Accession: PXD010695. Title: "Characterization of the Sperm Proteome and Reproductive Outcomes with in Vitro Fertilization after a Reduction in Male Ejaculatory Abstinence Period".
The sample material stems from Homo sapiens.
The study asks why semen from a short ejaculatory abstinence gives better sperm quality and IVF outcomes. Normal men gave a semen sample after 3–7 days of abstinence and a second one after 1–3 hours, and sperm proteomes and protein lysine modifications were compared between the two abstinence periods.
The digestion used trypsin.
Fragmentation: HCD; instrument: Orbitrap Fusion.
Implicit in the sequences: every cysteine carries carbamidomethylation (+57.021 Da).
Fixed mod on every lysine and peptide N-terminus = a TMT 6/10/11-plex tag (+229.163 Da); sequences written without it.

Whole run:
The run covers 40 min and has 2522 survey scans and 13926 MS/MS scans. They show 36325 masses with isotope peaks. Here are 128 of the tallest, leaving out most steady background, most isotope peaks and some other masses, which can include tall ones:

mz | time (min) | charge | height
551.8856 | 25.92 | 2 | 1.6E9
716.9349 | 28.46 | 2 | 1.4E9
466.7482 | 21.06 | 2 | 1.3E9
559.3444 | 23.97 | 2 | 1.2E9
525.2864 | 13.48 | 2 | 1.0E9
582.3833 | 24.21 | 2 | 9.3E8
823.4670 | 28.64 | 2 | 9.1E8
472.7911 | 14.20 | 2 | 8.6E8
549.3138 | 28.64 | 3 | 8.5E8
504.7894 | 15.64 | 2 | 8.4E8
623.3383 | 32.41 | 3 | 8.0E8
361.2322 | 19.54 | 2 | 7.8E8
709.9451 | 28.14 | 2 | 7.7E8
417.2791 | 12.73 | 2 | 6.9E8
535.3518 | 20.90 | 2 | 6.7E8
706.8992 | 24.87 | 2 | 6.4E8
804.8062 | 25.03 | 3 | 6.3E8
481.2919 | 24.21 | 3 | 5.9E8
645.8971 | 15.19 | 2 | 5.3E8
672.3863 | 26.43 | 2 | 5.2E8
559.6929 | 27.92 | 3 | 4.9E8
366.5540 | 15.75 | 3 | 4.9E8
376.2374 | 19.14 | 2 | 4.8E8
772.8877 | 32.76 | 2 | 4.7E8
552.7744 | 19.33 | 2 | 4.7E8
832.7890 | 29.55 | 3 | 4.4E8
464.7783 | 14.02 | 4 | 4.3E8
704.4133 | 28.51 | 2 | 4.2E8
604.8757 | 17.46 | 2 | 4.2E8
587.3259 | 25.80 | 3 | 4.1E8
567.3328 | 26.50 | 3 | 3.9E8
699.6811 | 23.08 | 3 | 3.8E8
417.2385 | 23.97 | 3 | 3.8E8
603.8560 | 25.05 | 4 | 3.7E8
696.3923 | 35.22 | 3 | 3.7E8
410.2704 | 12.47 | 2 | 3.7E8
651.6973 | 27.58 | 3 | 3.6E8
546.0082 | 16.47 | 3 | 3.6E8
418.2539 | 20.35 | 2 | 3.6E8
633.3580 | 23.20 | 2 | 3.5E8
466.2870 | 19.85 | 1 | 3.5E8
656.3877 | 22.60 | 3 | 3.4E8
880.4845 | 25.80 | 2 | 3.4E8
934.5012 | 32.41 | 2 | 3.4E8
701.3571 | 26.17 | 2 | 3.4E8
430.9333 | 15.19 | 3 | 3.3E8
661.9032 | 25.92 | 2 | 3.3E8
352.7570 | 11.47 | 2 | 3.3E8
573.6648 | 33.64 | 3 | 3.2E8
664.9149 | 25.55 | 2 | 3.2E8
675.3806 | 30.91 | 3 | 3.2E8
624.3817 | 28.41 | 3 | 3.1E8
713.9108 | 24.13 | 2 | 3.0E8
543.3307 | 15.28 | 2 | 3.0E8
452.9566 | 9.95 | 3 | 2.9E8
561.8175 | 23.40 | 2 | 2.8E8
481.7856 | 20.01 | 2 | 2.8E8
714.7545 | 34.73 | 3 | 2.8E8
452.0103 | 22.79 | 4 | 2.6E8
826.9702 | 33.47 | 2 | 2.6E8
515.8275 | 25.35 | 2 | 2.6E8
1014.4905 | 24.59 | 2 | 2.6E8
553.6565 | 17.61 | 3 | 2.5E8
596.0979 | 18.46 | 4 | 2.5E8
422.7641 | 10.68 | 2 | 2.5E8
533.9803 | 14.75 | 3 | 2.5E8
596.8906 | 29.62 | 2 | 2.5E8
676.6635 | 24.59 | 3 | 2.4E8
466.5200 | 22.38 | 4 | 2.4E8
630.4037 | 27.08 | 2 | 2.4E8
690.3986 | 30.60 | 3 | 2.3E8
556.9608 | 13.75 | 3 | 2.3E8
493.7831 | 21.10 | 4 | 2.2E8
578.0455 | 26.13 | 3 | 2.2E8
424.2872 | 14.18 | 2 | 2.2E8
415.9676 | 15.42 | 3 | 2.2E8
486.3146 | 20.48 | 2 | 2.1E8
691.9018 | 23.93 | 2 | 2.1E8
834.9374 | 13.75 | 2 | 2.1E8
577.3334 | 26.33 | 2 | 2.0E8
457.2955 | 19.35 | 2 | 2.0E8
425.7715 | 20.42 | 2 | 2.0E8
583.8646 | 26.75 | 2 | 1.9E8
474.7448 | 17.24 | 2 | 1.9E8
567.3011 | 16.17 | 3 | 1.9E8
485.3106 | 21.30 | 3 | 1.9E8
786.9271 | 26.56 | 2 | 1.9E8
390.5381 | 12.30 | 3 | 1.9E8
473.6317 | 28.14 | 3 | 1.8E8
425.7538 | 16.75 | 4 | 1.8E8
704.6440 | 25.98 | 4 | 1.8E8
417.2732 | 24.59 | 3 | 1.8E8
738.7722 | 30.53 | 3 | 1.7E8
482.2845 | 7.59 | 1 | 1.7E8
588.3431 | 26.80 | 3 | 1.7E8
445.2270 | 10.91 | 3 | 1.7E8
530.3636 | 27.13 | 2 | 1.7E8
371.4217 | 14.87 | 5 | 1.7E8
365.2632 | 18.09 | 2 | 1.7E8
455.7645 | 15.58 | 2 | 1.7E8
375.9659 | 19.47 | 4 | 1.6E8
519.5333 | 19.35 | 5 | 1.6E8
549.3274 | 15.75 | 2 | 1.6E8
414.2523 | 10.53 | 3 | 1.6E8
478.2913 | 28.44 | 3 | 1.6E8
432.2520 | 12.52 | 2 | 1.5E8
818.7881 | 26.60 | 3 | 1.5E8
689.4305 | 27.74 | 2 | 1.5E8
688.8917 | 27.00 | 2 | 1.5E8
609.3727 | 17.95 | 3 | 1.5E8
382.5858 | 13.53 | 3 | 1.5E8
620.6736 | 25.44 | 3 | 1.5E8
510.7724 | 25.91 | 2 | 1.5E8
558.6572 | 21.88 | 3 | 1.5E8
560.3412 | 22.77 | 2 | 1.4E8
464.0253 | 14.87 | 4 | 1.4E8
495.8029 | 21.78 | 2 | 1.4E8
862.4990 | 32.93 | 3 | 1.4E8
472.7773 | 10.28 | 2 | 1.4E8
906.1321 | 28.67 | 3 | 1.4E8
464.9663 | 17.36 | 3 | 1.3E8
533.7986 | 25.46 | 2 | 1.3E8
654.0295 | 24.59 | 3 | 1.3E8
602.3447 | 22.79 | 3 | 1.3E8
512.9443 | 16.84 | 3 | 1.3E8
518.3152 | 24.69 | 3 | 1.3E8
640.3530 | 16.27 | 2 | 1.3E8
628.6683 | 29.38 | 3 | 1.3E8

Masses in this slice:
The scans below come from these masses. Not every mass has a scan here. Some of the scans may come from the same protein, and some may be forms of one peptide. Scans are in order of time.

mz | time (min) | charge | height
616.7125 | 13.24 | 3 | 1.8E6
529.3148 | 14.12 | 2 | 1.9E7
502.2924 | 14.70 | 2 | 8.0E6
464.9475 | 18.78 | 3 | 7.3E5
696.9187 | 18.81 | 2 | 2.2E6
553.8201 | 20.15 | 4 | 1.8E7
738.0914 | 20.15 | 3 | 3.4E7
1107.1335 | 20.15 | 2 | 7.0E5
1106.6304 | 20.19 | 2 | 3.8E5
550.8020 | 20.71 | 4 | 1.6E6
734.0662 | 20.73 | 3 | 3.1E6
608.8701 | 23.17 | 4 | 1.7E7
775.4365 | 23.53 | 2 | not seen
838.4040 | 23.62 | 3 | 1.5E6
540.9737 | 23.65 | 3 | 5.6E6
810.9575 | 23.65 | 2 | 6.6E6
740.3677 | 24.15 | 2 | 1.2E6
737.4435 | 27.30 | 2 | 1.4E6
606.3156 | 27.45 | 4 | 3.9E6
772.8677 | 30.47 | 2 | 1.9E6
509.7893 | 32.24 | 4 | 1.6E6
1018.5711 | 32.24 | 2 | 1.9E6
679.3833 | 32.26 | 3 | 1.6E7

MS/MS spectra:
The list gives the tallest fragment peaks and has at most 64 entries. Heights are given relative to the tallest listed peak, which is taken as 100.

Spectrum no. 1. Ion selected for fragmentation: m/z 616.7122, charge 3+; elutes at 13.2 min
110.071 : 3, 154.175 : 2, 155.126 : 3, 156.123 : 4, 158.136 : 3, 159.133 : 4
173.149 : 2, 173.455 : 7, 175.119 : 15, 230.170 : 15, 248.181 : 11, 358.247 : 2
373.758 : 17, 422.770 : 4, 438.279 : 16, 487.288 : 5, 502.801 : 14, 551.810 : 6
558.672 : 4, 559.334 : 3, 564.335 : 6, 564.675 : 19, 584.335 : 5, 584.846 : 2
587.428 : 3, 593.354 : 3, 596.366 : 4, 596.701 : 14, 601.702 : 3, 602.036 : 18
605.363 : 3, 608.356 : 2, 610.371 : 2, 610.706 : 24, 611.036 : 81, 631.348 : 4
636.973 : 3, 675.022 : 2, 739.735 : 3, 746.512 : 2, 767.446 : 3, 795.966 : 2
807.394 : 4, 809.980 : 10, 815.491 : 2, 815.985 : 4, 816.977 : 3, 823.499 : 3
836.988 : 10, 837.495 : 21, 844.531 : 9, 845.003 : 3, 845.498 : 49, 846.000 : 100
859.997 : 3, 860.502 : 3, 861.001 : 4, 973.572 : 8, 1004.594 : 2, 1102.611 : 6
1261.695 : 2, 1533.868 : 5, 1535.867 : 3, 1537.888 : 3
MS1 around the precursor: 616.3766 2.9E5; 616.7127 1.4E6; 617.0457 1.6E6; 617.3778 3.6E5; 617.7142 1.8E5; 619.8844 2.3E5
Interpretation: KQEEELTKR
Chance of being right: 99%
Source protein: UBX domain-containing protein 4 (UBXN4, Q92575)
Fragment assignments: 611.036 prec-NH3+++, 610.706 prec-H2O+++, 373.758 y4++, 438.279 y5++, 230.170 whole tag, 175.119 y1, 502.801 y6++, 844.531 b3, 973.572 b4, 1102.611 b5, 551.810 b5++, 487.288 b4++, 631.348 y8++, 422.770 b3++, 587.428 b1, 608.356 b6++, 746.512 y4, 358.247 b2++, 1261.695 y8, 1004.594 y6

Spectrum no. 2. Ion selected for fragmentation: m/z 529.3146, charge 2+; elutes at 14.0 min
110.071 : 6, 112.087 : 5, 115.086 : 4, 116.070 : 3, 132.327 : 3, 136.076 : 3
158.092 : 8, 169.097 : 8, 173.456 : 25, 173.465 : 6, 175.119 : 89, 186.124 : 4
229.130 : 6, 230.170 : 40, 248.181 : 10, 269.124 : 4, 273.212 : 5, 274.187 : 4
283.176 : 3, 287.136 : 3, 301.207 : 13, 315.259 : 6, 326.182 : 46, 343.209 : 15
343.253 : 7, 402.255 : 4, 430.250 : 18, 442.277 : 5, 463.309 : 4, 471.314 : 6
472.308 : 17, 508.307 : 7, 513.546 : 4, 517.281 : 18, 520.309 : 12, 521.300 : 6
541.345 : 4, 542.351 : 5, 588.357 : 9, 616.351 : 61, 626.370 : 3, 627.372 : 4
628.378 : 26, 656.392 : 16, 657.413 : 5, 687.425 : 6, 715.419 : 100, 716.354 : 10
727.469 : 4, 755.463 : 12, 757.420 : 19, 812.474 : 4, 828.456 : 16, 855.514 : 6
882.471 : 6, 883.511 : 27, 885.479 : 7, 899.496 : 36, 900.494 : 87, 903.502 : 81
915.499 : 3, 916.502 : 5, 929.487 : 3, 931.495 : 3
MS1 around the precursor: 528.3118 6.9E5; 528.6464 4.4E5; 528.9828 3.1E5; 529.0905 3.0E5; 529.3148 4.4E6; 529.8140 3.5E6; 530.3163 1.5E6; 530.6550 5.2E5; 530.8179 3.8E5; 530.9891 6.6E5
Interpretation: AESVVPAR
Chance of being right: 99%
Source protein: Diphosphomevalonate decarboxylase (MVD, P53602)
Fragment assignments: 715.419 b5, 175.119 y1, 616.351 b4, 326.182 y3-NH3, 230.170 whole tag, 883.511 b7, 628.378 y6, 757.420 y7, 430.250 b2, 517.281 b3, 343.209 y3, 301.207 b1, 520.309 prec-H2O++, 588.357 a4, 169.097 internal PA, 158.092 y1-NH3, 855.514 a7, 229.130 y2-NH3, 687.425 a5, 112.087 R-NH3 immonium, 273.212 a1, 442.277 y4, 402.255 a2, 812.474 b6, 541.345 y5

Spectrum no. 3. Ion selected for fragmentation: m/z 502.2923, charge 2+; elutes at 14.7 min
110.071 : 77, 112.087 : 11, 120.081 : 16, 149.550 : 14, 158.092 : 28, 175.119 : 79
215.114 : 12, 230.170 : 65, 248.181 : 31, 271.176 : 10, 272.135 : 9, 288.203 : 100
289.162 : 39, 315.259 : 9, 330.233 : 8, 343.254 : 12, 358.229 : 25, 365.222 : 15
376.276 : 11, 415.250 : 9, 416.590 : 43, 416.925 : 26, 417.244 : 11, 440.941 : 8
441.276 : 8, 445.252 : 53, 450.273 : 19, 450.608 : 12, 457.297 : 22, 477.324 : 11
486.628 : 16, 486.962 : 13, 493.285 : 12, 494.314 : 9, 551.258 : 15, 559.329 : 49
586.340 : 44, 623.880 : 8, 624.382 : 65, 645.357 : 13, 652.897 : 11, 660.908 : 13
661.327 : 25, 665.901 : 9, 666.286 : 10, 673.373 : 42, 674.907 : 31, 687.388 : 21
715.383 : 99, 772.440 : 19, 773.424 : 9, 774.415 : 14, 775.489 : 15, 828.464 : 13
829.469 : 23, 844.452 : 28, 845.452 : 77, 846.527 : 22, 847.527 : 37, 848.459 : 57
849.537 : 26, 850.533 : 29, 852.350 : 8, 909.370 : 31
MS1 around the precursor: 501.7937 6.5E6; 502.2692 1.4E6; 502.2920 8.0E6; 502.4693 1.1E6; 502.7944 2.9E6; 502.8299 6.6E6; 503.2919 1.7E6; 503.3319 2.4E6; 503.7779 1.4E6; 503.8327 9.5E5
Interpretation: ITDNVGR
Chance of being right: 98%
Source protein: Phospholipid scramblase 2 (PLSCR2, Q9NRY7)
Fragment assignments: 175.119 y1, 230.170 whole tag, 445.252 y4, 559.329 b3, 673.373 b4, 158.092 y1-NH3, 661.327 y6, 829.469 b6, 772.440 b5, 215.114 y2-NH3, 343.254 b1, 493.285 prec-H2O++, 112.087 R-NH3 immonium, 315.259 a1

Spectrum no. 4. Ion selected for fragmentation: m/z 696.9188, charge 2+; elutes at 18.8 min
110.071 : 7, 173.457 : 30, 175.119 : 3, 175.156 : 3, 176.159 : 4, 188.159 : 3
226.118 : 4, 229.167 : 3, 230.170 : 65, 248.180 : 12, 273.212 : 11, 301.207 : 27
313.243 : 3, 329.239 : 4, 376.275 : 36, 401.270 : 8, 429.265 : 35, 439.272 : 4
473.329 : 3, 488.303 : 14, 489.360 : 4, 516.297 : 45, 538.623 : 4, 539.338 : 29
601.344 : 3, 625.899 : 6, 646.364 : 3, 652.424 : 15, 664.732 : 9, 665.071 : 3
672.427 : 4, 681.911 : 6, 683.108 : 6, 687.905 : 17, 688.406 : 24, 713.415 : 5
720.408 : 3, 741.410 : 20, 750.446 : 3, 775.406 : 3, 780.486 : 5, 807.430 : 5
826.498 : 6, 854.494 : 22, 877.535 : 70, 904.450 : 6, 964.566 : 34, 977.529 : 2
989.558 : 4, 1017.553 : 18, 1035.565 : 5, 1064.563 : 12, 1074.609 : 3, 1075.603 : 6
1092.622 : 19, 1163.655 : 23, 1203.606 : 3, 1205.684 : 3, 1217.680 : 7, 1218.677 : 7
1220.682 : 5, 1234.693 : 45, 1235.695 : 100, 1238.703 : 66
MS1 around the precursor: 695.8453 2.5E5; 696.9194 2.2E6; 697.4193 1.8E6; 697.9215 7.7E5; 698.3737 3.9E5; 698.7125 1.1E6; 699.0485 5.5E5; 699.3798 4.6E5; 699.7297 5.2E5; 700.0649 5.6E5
Interpretation: AQSPQLYK
Chance of being right: 99%
Source protein: Aspartate--tRNA ligase, cytoplasmic (DARS1, P14868)
Fragment assignments: 877.535 y5, 230.170 whole tag, 516.297 b3, 376.275 y1, 429.265 b2, 964.566 y6, 539.338 y2, 301.207 b1, 688.406 prec-NH3++, 854.494 b6, 741.410 b5, 1092.622 y7, 1017.553 b7, 687.905 prec-H2O++, 652.424 y3, 488.303 a3, 273.212 a1, 401.270 a2, 826.498 a6, 1075.603 y7-NH3, 713.415 a5, 780.486 y4, 989.558 a7, 226.118 internal PQ, 439.272 y5++, 1074.609 y7-H2O

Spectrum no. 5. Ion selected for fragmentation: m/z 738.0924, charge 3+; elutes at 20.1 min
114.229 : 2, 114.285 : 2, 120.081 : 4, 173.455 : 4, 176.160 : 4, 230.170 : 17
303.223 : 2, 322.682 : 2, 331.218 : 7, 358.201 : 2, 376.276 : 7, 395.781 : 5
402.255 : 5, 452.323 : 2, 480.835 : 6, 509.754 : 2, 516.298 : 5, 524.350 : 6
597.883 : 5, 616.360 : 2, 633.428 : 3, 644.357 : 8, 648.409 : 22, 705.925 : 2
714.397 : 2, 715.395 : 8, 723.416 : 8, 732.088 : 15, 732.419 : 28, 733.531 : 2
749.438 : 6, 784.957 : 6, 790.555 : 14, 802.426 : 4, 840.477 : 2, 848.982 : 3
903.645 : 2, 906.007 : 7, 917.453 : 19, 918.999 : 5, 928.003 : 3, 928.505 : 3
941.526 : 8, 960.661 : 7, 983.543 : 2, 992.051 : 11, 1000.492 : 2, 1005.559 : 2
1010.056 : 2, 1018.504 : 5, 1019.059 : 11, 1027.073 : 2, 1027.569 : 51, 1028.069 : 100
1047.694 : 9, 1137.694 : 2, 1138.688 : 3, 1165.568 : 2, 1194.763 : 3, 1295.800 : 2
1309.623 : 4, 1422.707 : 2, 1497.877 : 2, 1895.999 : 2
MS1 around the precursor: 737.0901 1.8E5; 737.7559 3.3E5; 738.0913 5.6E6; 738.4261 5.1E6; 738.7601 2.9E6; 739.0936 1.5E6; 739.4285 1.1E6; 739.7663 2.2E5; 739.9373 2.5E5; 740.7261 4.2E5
Interpretation: TANQASDTFSGIGKK
Chance of being right: 99%
Source protein: Adipogenesis regulatory factor (ADIRF, Q15847)
Fragment assignments: 732.419 prec-NH3+++, 648.409 y8++, 917.453 b7, 230.170 whole tag, 732.088 prec-H2O+++, 790.555 y3, 1047.694 y6, 941.526 y14++, 715.395 b5, 644.357 b4, 960.661 y5, 376.276 y1, 331.218 b1, 906.007 y13++, 784.957 y11++, 524.350 y6++, 480.835 y5++, 749.438 y10++, 402.255 b2, 516.298 b3, 1018.504 b8, 395.781 y3++, 918.999 b14++, 597.883 y7++, 1309.623 b11, 120.081 F immonium, 802.426 b6, 1194.763 y7, 848.982 y12++, 1165.568 b9, 452.323 y4++, 705.925 y9++, 616.360 a4, 303.223 a1, 840.477 y12-NH3++, 1000.492 b8-H2O, 733.531 y2, 1422.707 b12, 903.645 y4, 1295.800 y8, 1497.877 y10

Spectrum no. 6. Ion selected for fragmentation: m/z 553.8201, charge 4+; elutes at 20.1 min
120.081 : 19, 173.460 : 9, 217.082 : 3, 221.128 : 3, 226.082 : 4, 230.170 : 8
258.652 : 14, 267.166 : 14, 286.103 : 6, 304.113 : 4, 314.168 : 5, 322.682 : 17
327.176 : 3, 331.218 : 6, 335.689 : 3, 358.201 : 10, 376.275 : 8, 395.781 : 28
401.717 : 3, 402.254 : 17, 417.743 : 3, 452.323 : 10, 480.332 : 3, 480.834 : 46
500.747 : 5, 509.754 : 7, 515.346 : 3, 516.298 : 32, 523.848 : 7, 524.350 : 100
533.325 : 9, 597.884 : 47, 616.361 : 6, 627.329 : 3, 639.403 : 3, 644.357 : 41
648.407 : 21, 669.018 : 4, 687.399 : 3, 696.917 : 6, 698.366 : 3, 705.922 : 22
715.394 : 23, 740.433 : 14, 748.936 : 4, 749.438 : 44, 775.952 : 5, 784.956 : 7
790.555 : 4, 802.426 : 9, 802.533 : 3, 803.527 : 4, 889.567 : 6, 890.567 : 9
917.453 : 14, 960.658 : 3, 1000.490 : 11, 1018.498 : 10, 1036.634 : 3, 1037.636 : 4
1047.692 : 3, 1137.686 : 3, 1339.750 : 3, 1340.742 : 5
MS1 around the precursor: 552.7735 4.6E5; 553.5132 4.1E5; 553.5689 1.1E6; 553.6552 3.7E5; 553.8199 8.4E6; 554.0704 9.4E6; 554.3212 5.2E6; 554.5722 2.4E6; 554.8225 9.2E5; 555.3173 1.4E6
The same neutral mass as scan 5, at another charge and at about the same time. Shared peaks include that scan's y5++, y6, y6++, y7++, y8++, y9++, y10++ and y11++.
Interpretation: TANQASDTFSGIGKK
Chance of being right: 99%
Source protein: Adipogenesis regulatory factor (ADIRF, Q15847)
Fragment assignments: 524.350 y6++, 597.884 y7++, 480.834 y5++, 749.438 y10++, 644.357 b4, 516.298 b3, 395.781 y3++, 715.394 b5, 705.922 y9++, 648.407 y8++, 120.081 F immonium, 402.254 b2, 917.453 b7, 740.433 y10-H2O++, 1000.490 b8-H2O, 452.323 y4++, 1018.498 b8, 802.426 b6, 376.275 y1, 230.170 whole tag, 784.956 y11++, 696.917 y9-H2O++, 331.218 b1, 286.103 internal SDT-H2O, 616.361 a4, 775.952 y11-H2O++, 790.555 y3, 304.113 internal SDT, 217.082 internal DT, 515.346 y6-H2O++, 698.366 b5-NH3, 1047.692 y6, 627.329 b4-NH3, 687.399 a5, 960.658 y5, 639.403 y8-H2O++

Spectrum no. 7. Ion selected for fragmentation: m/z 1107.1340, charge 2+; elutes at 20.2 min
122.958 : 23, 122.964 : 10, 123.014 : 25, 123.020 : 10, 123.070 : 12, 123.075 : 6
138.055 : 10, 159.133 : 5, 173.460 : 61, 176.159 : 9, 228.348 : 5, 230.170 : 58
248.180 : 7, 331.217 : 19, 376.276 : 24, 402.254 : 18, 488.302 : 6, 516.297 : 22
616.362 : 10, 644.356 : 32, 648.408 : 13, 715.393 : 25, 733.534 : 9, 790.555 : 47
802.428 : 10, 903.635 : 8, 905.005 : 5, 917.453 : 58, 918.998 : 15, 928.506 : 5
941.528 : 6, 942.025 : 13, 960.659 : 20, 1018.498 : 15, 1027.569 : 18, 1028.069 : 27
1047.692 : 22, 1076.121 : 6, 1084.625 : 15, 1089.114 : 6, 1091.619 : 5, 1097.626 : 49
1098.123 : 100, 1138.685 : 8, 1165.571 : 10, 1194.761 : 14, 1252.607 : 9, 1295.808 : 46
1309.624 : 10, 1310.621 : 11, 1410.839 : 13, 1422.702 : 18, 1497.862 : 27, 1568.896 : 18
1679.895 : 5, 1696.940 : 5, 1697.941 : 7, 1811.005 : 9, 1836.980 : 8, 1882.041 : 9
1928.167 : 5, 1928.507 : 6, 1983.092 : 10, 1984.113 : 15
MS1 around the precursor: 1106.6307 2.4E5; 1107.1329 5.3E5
Interpretation: TANQASDTFSGIGKK selected as M+1
Chance of being right: 99%
Source protein: Adipogenesis regulatory factor (ADIRF, Q15847)
Fragment assignments: 1098.123 prec-NH3++, 917.453 b7, 230.170 whole tag, 1097.626 prec-H2O++, 790.555 y3, 1295.808 y8, 644.356 b4, 1497.862 y10, 715.393 b5, 376.276 y1, 516.297 b3, 1047.692 y6, 960.659 y5, 331.217 b1, 1568.896 y11, 402.254 b2, 1422.702 b12, 1018.498 b8, 918.998 b14++, 1194.761 y7, 648.408 y8++, 942.025 y14++ isotope, 1410.839 y9, 1310.621 b11 isotope, 1309.624 b11, 1165.571 b9, 802.428 b6, 616.362 a4, 1252.607 b10, 733.534 y2, 1882.041 y14, 1811.005 y13, 1836.980 b14, 903.635 y4, 941.528 y14++, 488.302 a3

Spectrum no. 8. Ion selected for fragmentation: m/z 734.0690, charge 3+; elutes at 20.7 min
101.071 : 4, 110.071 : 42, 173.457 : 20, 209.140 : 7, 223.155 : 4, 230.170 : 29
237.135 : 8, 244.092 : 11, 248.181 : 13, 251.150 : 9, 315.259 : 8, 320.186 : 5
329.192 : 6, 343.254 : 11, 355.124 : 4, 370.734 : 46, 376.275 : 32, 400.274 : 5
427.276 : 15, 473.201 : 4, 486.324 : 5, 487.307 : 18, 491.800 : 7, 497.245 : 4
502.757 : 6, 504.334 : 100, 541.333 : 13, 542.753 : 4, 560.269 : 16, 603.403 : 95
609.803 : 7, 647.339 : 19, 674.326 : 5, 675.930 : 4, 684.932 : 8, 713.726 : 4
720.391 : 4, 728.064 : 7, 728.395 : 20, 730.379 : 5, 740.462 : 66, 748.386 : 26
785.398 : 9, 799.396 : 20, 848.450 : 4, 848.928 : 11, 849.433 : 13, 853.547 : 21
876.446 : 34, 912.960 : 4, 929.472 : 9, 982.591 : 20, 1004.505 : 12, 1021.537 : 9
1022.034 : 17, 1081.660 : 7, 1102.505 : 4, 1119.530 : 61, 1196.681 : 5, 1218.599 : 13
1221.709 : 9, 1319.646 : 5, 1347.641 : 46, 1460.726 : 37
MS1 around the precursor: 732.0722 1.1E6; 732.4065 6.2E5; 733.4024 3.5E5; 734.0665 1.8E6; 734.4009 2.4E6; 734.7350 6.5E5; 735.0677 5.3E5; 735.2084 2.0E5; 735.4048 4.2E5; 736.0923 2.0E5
Interpretation: IGSCTQQDVELHVQK
Chance of being right: 99%
Source protein: Aspartate--tRNA ligase, cytoplasmic (DARS1, P14868)
Fragment assignments: 504.334 y2, 603.403 y3, 740.462 y4, 1119.530 b8, 1347.641 b10, 370.734 y4++, 110.071 H immonium, 1460.726 b11, 876.446 b6, 376.275 y1, 230.170 whole tag, 748.386 b5, 853.547 y5, 728.395 prec-NH3+++, 982.591 y6, 799.396 b12++, 647.339 b4, 487.307 b3, 427.276 y5++, 541.333 y7++, 849.433 b13++ isotope, 1218.599 b9, 1004.505 b7, 848.928 b13++, 343.254 b1, 244.092 internal QD, 251.150 internal LH, 929.472 y14++, 237.135 internal HV, 315.259 a1, 728.064 prec-H2O+++, 209.140 internal HV-CO, 491.800 y6++, 1081.660 y7, 1319.646 a10, 1196.681 y8, 730.379 b5-H2O, 400.274 b2, 486.324 y2-H2O, 1102.505 b8-NH3, 912.960 b14++, 848.450 a6, 101.071 Q immonium, 223.155 internal LH-CO, 720.391 a5, 473.201 internal TQQD

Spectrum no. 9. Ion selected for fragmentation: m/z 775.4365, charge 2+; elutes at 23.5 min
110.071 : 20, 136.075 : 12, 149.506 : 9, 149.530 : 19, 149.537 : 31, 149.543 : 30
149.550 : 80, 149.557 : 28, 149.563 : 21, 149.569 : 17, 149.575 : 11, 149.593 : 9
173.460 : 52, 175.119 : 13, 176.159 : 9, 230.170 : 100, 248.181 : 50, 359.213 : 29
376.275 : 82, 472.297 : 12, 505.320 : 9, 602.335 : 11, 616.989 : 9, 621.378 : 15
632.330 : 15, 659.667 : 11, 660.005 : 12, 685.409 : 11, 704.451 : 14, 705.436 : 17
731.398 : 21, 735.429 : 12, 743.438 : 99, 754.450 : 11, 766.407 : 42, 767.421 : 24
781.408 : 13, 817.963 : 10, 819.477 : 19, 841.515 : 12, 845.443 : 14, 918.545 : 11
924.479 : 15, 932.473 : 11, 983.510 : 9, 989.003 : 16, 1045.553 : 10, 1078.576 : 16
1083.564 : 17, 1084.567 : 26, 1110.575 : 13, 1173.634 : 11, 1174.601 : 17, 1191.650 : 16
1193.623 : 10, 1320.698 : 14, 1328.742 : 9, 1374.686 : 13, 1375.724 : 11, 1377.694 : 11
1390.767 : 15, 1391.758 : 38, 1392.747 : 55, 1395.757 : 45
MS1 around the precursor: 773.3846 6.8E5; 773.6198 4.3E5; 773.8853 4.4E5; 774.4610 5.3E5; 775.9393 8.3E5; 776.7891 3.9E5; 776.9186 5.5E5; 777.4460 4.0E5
Interpretation: ELCVNSLEK
Chance of being right: 99%
Source protein: Pro-cathepsin H (CTSH, P09668)
Fragment assignments: 230.170 whole tag, 376.275 y1, 359.213 b1, 731.398 b4, 819.477 y5, 705.436 y4, 1174.601 b8, 1191.650 y8, 1078.576 y7, 632.330 b3, 845.443 b5, 472.297 b2, 918.545 y6, 932.473 b6, 1045.553 b7, 505.320 y2

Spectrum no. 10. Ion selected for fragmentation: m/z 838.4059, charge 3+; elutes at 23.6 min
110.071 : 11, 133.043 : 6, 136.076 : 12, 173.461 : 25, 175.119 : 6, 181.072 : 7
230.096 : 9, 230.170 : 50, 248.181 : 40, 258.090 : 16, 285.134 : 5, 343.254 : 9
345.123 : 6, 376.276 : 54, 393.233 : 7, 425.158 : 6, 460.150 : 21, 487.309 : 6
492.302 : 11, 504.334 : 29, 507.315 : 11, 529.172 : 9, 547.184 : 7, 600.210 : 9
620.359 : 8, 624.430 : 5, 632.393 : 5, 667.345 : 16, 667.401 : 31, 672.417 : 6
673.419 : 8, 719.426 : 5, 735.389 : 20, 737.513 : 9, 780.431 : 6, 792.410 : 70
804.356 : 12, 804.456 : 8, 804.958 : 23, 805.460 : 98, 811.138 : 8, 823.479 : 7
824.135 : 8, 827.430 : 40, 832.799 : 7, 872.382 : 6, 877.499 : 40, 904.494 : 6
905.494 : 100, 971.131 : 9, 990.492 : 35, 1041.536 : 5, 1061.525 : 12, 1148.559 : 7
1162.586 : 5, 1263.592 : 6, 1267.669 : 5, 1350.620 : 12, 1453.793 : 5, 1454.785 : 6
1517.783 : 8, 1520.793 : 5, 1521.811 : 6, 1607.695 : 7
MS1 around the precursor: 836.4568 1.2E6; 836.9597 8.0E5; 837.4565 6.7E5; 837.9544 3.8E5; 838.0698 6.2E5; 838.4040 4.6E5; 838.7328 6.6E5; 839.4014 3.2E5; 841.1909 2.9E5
Interpretation: YVQDGIPCSDSAYCYQK selected as M+1
Chance of being right: 99%
Source protein: Disintegrin and metalloproteinase domain-containing protein 21 (ADAM21, Q9UKJ8)
Fragment assignments: 905.494 b6, 792.410 b5, 376.276 y1, 230.170 whole tag, 877.499 a6, 827.430 y4, 990.492 y5, 667.401 y3, 504.334 y2, 460.150 internal PCSD, 735.389 b4, 258.090 internal PC, 1061.525 y6, 136.076 Y immonium, 804.356 y11++, 1350.620 y9, 492.302 b2, 230.096 internal PC-CO, 620.359 b3, 1148.559 y7, 393.233 b1, 1607.695 y11, 547.184 internal PCSDS, 1263.592 y8, 133.043 C(cam) immonium, 345.123 internal PCS, 487.309 y2-NH3, 1162.586 b8

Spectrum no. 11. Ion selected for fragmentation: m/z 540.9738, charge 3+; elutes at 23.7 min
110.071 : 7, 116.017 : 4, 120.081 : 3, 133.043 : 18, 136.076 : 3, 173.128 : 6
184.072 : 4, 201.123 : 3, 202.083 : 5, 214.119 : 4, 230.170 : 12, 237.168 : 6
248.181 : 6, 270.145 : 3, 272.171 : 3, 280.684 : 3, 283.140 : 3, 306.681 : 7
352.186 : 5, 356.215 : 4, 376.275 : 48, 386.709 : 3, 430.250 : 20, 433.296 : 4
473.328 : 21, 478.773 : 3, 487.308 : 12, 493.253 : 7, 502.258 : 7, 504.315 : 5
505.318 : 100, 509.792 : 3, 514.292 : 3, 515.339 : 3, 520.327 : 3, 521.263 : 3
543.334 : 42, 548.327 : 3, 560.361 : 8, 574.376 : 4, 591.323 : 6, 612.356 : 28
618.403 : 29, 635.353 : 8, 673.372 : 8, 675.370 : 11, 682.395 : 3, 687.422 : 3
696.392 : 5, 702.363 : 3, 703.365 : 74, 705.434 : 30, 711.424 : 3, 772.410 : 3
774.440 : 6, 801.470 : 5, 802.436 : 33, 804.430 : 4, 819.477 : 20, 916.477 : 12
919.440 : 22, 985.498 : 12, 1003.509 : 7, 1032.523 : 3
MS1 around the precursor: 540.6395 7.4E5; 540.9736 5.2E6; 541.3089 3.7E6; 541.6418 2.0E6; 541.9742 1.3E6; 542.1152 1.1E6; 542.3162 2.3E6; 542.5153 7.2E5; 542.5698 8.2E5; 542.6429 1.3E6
Compared with scan 9, this peptide measures about 71.04 Da heavier. The peaks in common include that scan's y1, y2, y4 and y5. Moved by the same mass: that scan's b1 to 430.250 (b2 here), b2 to 543.334 (b3 here), b3 to 703.365 (b4 here), b4 to 802.436 (b5 here), b5 to 916.477 (b6 here).
Interpretation: AELCVNSLEK
Chance of being right: 99%
Source protein: Pro-cathepsin H (CTSH, P09668)
Fragment assignments: 505.318 y2, 703.365 b4, 376.275 y1, 543.334 b3, 802.436 b5, 705.434 y4, 618.403 y3, 430.250 b2, 819.477 y5, 133.043 C(cam) immonium, 916.477 b6, 487.308 y2-H2O, 985.498 b7-H2O, 230.170 whole tag, 675.370 a4, 1003.509 b7, 774.440 a5, 173.128 internal SL-CO, 202.083 internal NS, 801.470 y5-H2O, 214.119 internal VN, 184.072 internal NS-H2O, 687.422 y4-H2O, 201.123 internal SL, 515.339 a3

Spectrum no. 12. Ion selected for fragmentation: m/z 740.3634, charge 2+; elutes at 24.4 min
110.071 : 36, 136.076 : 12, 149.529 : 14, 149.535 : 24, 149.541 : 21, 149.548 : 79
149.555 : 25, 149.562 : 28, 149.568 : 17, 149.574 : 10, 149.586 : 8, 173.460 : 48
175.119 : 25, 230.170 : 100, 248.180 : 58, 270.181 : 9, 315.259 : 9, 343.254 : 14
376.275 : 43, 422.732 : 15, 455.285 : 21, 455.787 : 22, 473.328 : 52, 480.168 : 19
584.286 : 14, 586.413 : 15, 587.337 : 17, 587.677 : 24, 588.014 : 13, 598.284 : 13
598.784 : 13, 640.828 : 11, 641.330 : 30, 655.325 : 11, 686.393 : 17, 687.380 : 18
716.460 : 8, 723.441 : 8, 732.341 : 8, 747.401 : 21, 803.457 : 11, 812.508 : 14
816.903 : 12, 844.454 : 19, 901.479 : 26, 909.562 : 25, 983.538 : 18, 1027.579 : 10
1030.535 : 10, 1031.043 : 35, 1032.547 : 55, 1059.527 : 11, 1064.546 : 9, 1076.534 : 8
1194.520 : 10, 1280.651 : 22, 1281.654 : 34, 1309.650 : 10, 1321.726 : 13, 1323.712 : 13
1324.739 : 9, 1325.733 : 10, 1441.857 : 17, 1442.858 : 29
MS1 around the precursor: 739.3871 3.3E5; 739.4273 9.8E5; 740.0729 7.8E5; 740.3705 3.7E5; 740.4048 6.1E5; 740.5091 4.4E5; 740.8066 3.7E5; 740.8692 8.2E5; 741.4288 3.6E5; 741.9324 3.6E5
Interpretation: no reliable match

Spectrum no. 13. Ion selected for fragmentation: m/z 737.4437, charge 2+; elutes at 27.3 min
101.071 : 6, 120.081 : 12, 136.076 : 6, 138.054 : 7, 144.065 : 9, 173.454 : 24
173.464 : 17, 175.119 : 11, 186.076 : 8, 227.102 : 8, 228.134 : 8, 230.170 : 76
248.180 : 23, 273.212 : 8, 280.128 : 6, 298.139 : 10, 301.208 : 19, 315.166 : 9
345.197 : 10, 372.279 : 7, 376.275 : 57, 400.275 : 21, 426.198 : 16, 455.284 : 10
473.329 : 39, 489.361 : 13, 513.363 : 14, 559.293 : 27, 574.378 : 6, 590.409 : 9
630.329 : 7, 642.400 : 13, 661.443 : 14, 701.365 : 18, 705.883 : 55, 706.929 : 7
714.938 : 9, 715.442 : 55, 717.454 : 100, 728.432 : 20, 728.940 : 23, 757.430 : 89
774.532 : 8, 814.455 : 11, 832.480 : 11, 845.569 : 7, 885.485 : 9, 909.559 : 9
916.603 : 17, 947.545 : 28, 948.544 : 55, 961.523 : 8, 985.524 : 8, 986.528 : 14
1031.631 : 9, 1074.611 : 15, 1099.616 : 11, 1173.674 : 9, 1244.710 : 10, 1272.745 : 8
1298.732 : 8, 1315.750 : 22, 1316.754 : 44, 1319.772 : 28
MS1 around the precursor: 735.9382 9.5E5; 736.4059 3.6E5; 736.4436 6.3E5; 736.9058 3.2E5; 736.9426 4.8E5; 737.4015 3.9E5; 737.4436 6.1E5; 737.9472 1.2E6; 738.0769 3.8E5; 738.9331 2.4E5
Interpretation: AVLEDPMLK
Chance of being right: 99%
Source protein: Phosphatidylinositol 3-kinase catalytic subunit type 3 (PIK3C3, Q8NEB9)
Fragment assignments: 717.454 y4, 757.430 b5, 230.170 whole tag, 376.275 y1, 728.940 prec-H2O++ isotope, 400.275 b2, 728.432 prec-H2O++, 301.208 b1, 1074.611 y7, 513.363 b3, 642.400 b4, 489.361 y2, 832.480 y5, 1173.674 y8, 961.523 y6, 273.212 a1, 985.524 b7, 372.279 a2

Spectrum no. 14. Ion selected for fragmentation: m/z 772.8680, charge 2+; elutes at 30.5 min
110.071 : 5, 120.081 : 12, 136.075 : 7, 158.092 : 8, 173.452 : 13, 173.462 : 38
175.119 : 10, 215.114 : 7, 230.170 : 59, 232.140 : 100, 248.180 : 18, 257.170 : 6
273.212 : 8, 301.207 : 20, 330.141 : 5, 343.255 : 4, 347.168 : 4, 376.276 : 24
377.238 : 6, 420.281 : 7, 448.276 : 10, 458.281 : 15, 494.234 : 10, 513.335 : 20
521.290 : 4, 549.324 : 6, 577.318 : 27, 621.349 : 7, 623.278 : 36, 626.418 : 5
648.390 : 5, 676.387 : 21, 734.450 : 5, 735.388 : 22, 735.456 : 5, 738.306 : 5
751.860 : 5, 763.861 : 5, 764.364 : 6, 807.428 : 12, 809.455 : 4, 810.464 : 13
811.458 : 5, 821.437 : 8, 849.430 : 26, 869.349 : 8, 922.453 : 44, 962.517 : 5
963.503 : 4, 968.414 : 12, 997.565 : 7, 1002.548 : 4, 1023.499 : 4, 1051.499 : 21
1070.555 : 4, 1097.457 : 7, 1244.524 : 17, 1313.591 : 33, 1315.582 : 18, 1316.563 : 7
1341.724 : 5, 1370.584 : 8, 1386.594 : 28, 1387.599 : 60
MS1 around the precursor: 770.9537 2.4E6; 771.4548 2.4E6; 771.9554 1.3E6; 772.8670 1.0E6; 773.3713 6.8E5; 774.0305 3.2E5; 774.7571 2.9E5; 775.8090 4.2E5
Interpretation: AFEVMDEFDGR
Chance of being right: 99%
Source protein: Tight junction protein 2 (TJP2, Q9UDY2)
Fragment assignments: 232.140 y2, 230.170 whole tag, 922.453 b6, 623.278 y5, 1313.591 b9, 577.318 b3, 1051.499 b7, 676.387 b4, 301.207 b1, 1244.524 y10, 120.081 F immonium, 968.414 y8, 807.428 b5, 494.234 y4, 448.276 b2, 175.119 y1, 273.212 a1, 158.092 y1-NH3, 869.349 y7, 215.114 y2-NH3, 420.281 a2, 1097.457 y9, 764.364 prec-H2O++ isotope, 549.324 a3, 648.390 a4, 763.861 prec-H2O++, 330.141 y3-NH3, 738.306 y6, 1023.499 a7, 347.168 y3

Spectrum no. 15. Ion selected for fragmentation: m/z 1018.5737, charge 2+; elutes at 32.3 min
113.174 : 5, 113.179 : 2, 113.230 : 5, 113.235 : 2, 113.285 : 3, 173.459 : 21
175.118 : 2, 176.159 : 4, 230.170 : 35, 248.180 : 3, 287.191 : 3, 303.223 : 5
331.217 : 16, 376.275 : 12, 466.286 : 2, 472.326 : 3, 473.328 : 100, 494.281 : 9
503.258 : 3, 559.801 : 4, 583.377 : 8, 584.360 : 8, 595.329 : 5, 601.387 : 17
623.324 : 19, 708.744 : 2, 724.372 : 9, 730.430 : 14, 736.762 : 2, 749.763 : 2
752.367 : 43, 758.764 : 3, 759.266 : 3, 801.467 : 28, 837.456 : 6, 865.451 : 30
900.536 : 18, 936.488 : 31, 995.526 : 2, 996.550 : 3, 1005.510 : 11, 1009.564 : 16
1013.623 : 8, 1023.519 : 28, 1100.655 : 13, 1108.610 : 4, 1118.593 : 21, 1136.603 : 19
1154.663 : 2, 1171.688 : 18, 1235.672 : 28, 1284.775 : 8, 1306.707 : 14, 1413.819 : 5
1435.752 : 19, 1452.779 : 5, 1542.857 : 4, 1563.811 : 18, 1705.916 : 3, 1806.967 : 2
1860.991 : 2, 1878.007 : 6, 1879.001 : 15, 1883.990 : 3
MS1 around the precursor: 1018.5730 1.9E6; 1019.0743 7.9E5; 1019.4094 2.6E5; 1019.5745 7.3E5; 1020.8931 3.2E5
Interpretation: TYEEIASLVAEQPK
Chance of being right: 99%
Source protein: Sorting nexin-9 (SNX9, Q9Y5X1)
Fragment assignments: 473.328 y2, 752.367 b4, 230.170 whole tag, 936.488 b6, 865.451 b5, 1235.672 b9, 801.467 y5, 1023.519 b7, 1118.593 b8-H2O, 623.324 b3, 1136.603 b8, 1435.752 b11, 1171.688 y9, 900.536 y6, 1563.811 b12, 601.387 y3, 1009.564 prec-H2O++, 331.217 b1, 1306.707 b10, 730.430 y4, 1100.655 y8, 376.275 y1, 1005.510 b7-H2O, 724.372 a4, 494.281 b2, 1013.623 y7, 584.360 y3-NH3, 583.377 y3-H2O, 1284.775 y10, 837.456 a5, 595.329 a3, 1413.819 y11, 303.223 a1, 1542.857 y12, 1108.610 a8, 1705.916 y13, 466.286 a2, 1154.663 y9-NH3, 995.526 a7

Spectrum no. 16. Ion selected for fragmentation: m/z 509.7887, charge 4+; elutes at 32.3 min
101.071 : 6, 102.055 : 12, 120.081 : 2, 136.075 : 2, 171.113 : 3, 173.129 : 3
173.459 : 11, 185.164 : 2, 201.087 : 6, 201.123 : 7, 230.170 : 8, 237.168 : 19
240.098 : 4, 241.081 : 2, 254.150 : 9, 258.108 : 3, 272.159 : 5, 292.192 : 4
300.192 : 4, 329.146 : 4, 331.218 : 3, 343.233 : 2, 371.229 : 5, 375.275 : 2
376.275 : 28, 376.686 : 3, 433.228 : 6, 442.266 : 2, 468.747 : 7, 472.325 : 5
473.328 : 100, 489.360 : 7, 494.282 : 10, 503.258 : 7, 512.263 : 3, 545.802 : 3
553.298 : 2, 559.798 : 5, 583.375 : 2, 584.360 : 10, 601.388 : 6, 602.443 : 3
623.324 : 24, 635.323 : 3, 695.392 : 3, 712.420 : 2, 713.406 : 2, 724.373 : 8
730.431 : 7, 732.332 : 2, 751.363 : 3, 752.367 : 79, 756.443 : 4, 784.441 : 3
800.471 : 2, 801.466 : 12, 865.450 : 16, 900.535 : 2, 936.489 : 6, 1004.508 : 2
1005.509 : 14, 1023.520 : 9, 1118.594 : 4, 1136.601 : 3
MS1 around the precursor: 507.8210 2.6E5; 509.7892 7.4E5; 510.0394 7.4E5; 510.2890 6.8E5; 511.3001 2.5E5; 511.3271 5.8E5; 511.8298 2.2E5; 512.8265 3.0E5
The same neutral mass as scan 15, in a different charge state and at about the same time. The peaks in common include scan 15's b7, b8, y1, y2, y3, y4, y5 and y6.
Interpretation: TYEEIASLVAEQPK
Chance of being right: 99%
Source protein: Sorting nexin-9 (SNX9, Q9Y5X1)
Fragment assignments: 473.328 y2, 752.367 b4, 376.275 y1, 623.324 b3, 237.168 y2++, 865.450 b5, 1005.509 b7-H2O, 102.055 E immonium, 801.466 y5, 494.282 b2, 584.360 y3-NH3, 254.150 internal IAS-H2O, 1023.520 b7, 724.373 a4, 230.170 whole tag, 730.431 y4, 201.123 internal SL, 201.087 internal AE, 936.489 b6, 601.388 y3, 101.071 Q immonium, 371.229 internal ASLV, 272.159 internal IAS, 300.192 internal SLV, 1118.594 b8-H2O, 240.098 internal EQ-H2O, 329.146 internal AEQ, 1136.601 b8, 258.108 internal EQ, 173.129 internal SL-CO, 331.218 b1, 784.441 y5-NH3, 171.113 internal VA, 900.535 y6, 713.406 y4-NH3, 583.375 y3-H2O, 712.420 y4-H2O, 136.075 Y immonium

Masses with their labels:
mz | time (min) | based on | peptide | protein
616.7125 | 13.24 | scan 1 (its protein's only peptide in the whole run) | KQEEELTKR | UBXN4 (rests on one peptide)
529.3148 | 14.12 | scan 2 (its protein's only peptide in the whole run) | AESVVPAR | MVD (rests on one peptide)
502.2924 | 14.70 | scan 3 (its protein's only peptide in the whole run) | ITDNVGR | PLSCR2 (rests on one peptide)
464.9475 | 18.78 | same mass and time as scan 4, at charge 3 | AQSPQLYK | DARS1
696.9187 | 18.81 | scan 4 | AQSPQLYK | DARS1
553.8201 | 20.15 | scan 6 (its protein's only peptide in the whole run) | TANQASDTFSGIGKK | ADIRF (rests on one peptide)
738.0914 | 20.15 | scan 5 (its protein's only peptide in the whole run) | TANQASDTFSGIGKK | ADIRF (rests on one peptide)
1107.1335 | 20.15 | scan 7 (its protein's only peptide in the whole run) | TANQASDTFSGIGKK selected as M+1 | ADIRF (rests on one peptide)
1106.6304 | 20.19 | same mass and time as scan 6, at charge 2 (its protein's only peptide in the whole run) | TANQASDTFSGIGKK | ADIRF (rests on one peptide)
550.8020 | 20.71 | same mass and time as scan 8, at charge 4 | IGSCTQQDVELHVQK | DARS1
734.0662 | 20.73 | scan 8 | IGSCTQQDVELHVQK | DARS1
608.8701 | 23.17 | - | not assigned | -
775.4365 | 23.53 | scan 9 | ELCVNSLEK | CTSH
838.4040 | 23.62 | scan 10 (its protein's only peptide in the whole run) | YVQDGIPCSDSAYCYQK selected as M+1 | ADAM21 (rests on one peptide)
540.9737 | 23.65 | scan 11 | AELCVNSLEK | CTSH
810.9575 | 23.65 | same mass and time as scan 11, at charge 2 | AELCVNSLEK | CTSH
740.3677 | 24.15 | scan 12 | not assigned | -
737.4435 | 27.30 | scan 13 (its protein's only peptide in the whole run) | AVLEDPMLK | PIK3C3 (rests on one peptide)
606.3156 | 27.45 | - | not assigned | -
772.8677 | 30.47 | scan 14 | AFEVMDEFDGR | TJP2
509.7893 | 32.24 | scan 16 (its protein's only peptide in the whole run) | TYEEIASLVAEQPK | SNX9 (rests on one peptide)
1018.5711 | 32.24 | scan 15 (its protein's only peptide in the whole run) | TYEEIASLVAEQPK | SNX9 (rests on one peptide)
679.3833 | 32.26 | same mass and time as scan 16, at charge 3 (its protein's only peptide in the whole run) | TYEEIASLVAEQPK | SNX9 (rests on one peptide)

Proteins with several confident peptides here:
- Scans 4 and 8: 2 peptides of Aspartate--tRNA ligase, cytoplasmic (DARS1, P14868). These scans cover residues 127-141 and 247-254 of its 501 residues.
- Scans 9 and 11: 2 peptides of Pro-cathepsin H (CTSH, P09668). These scans cover residues 23-32 of its 335 residues.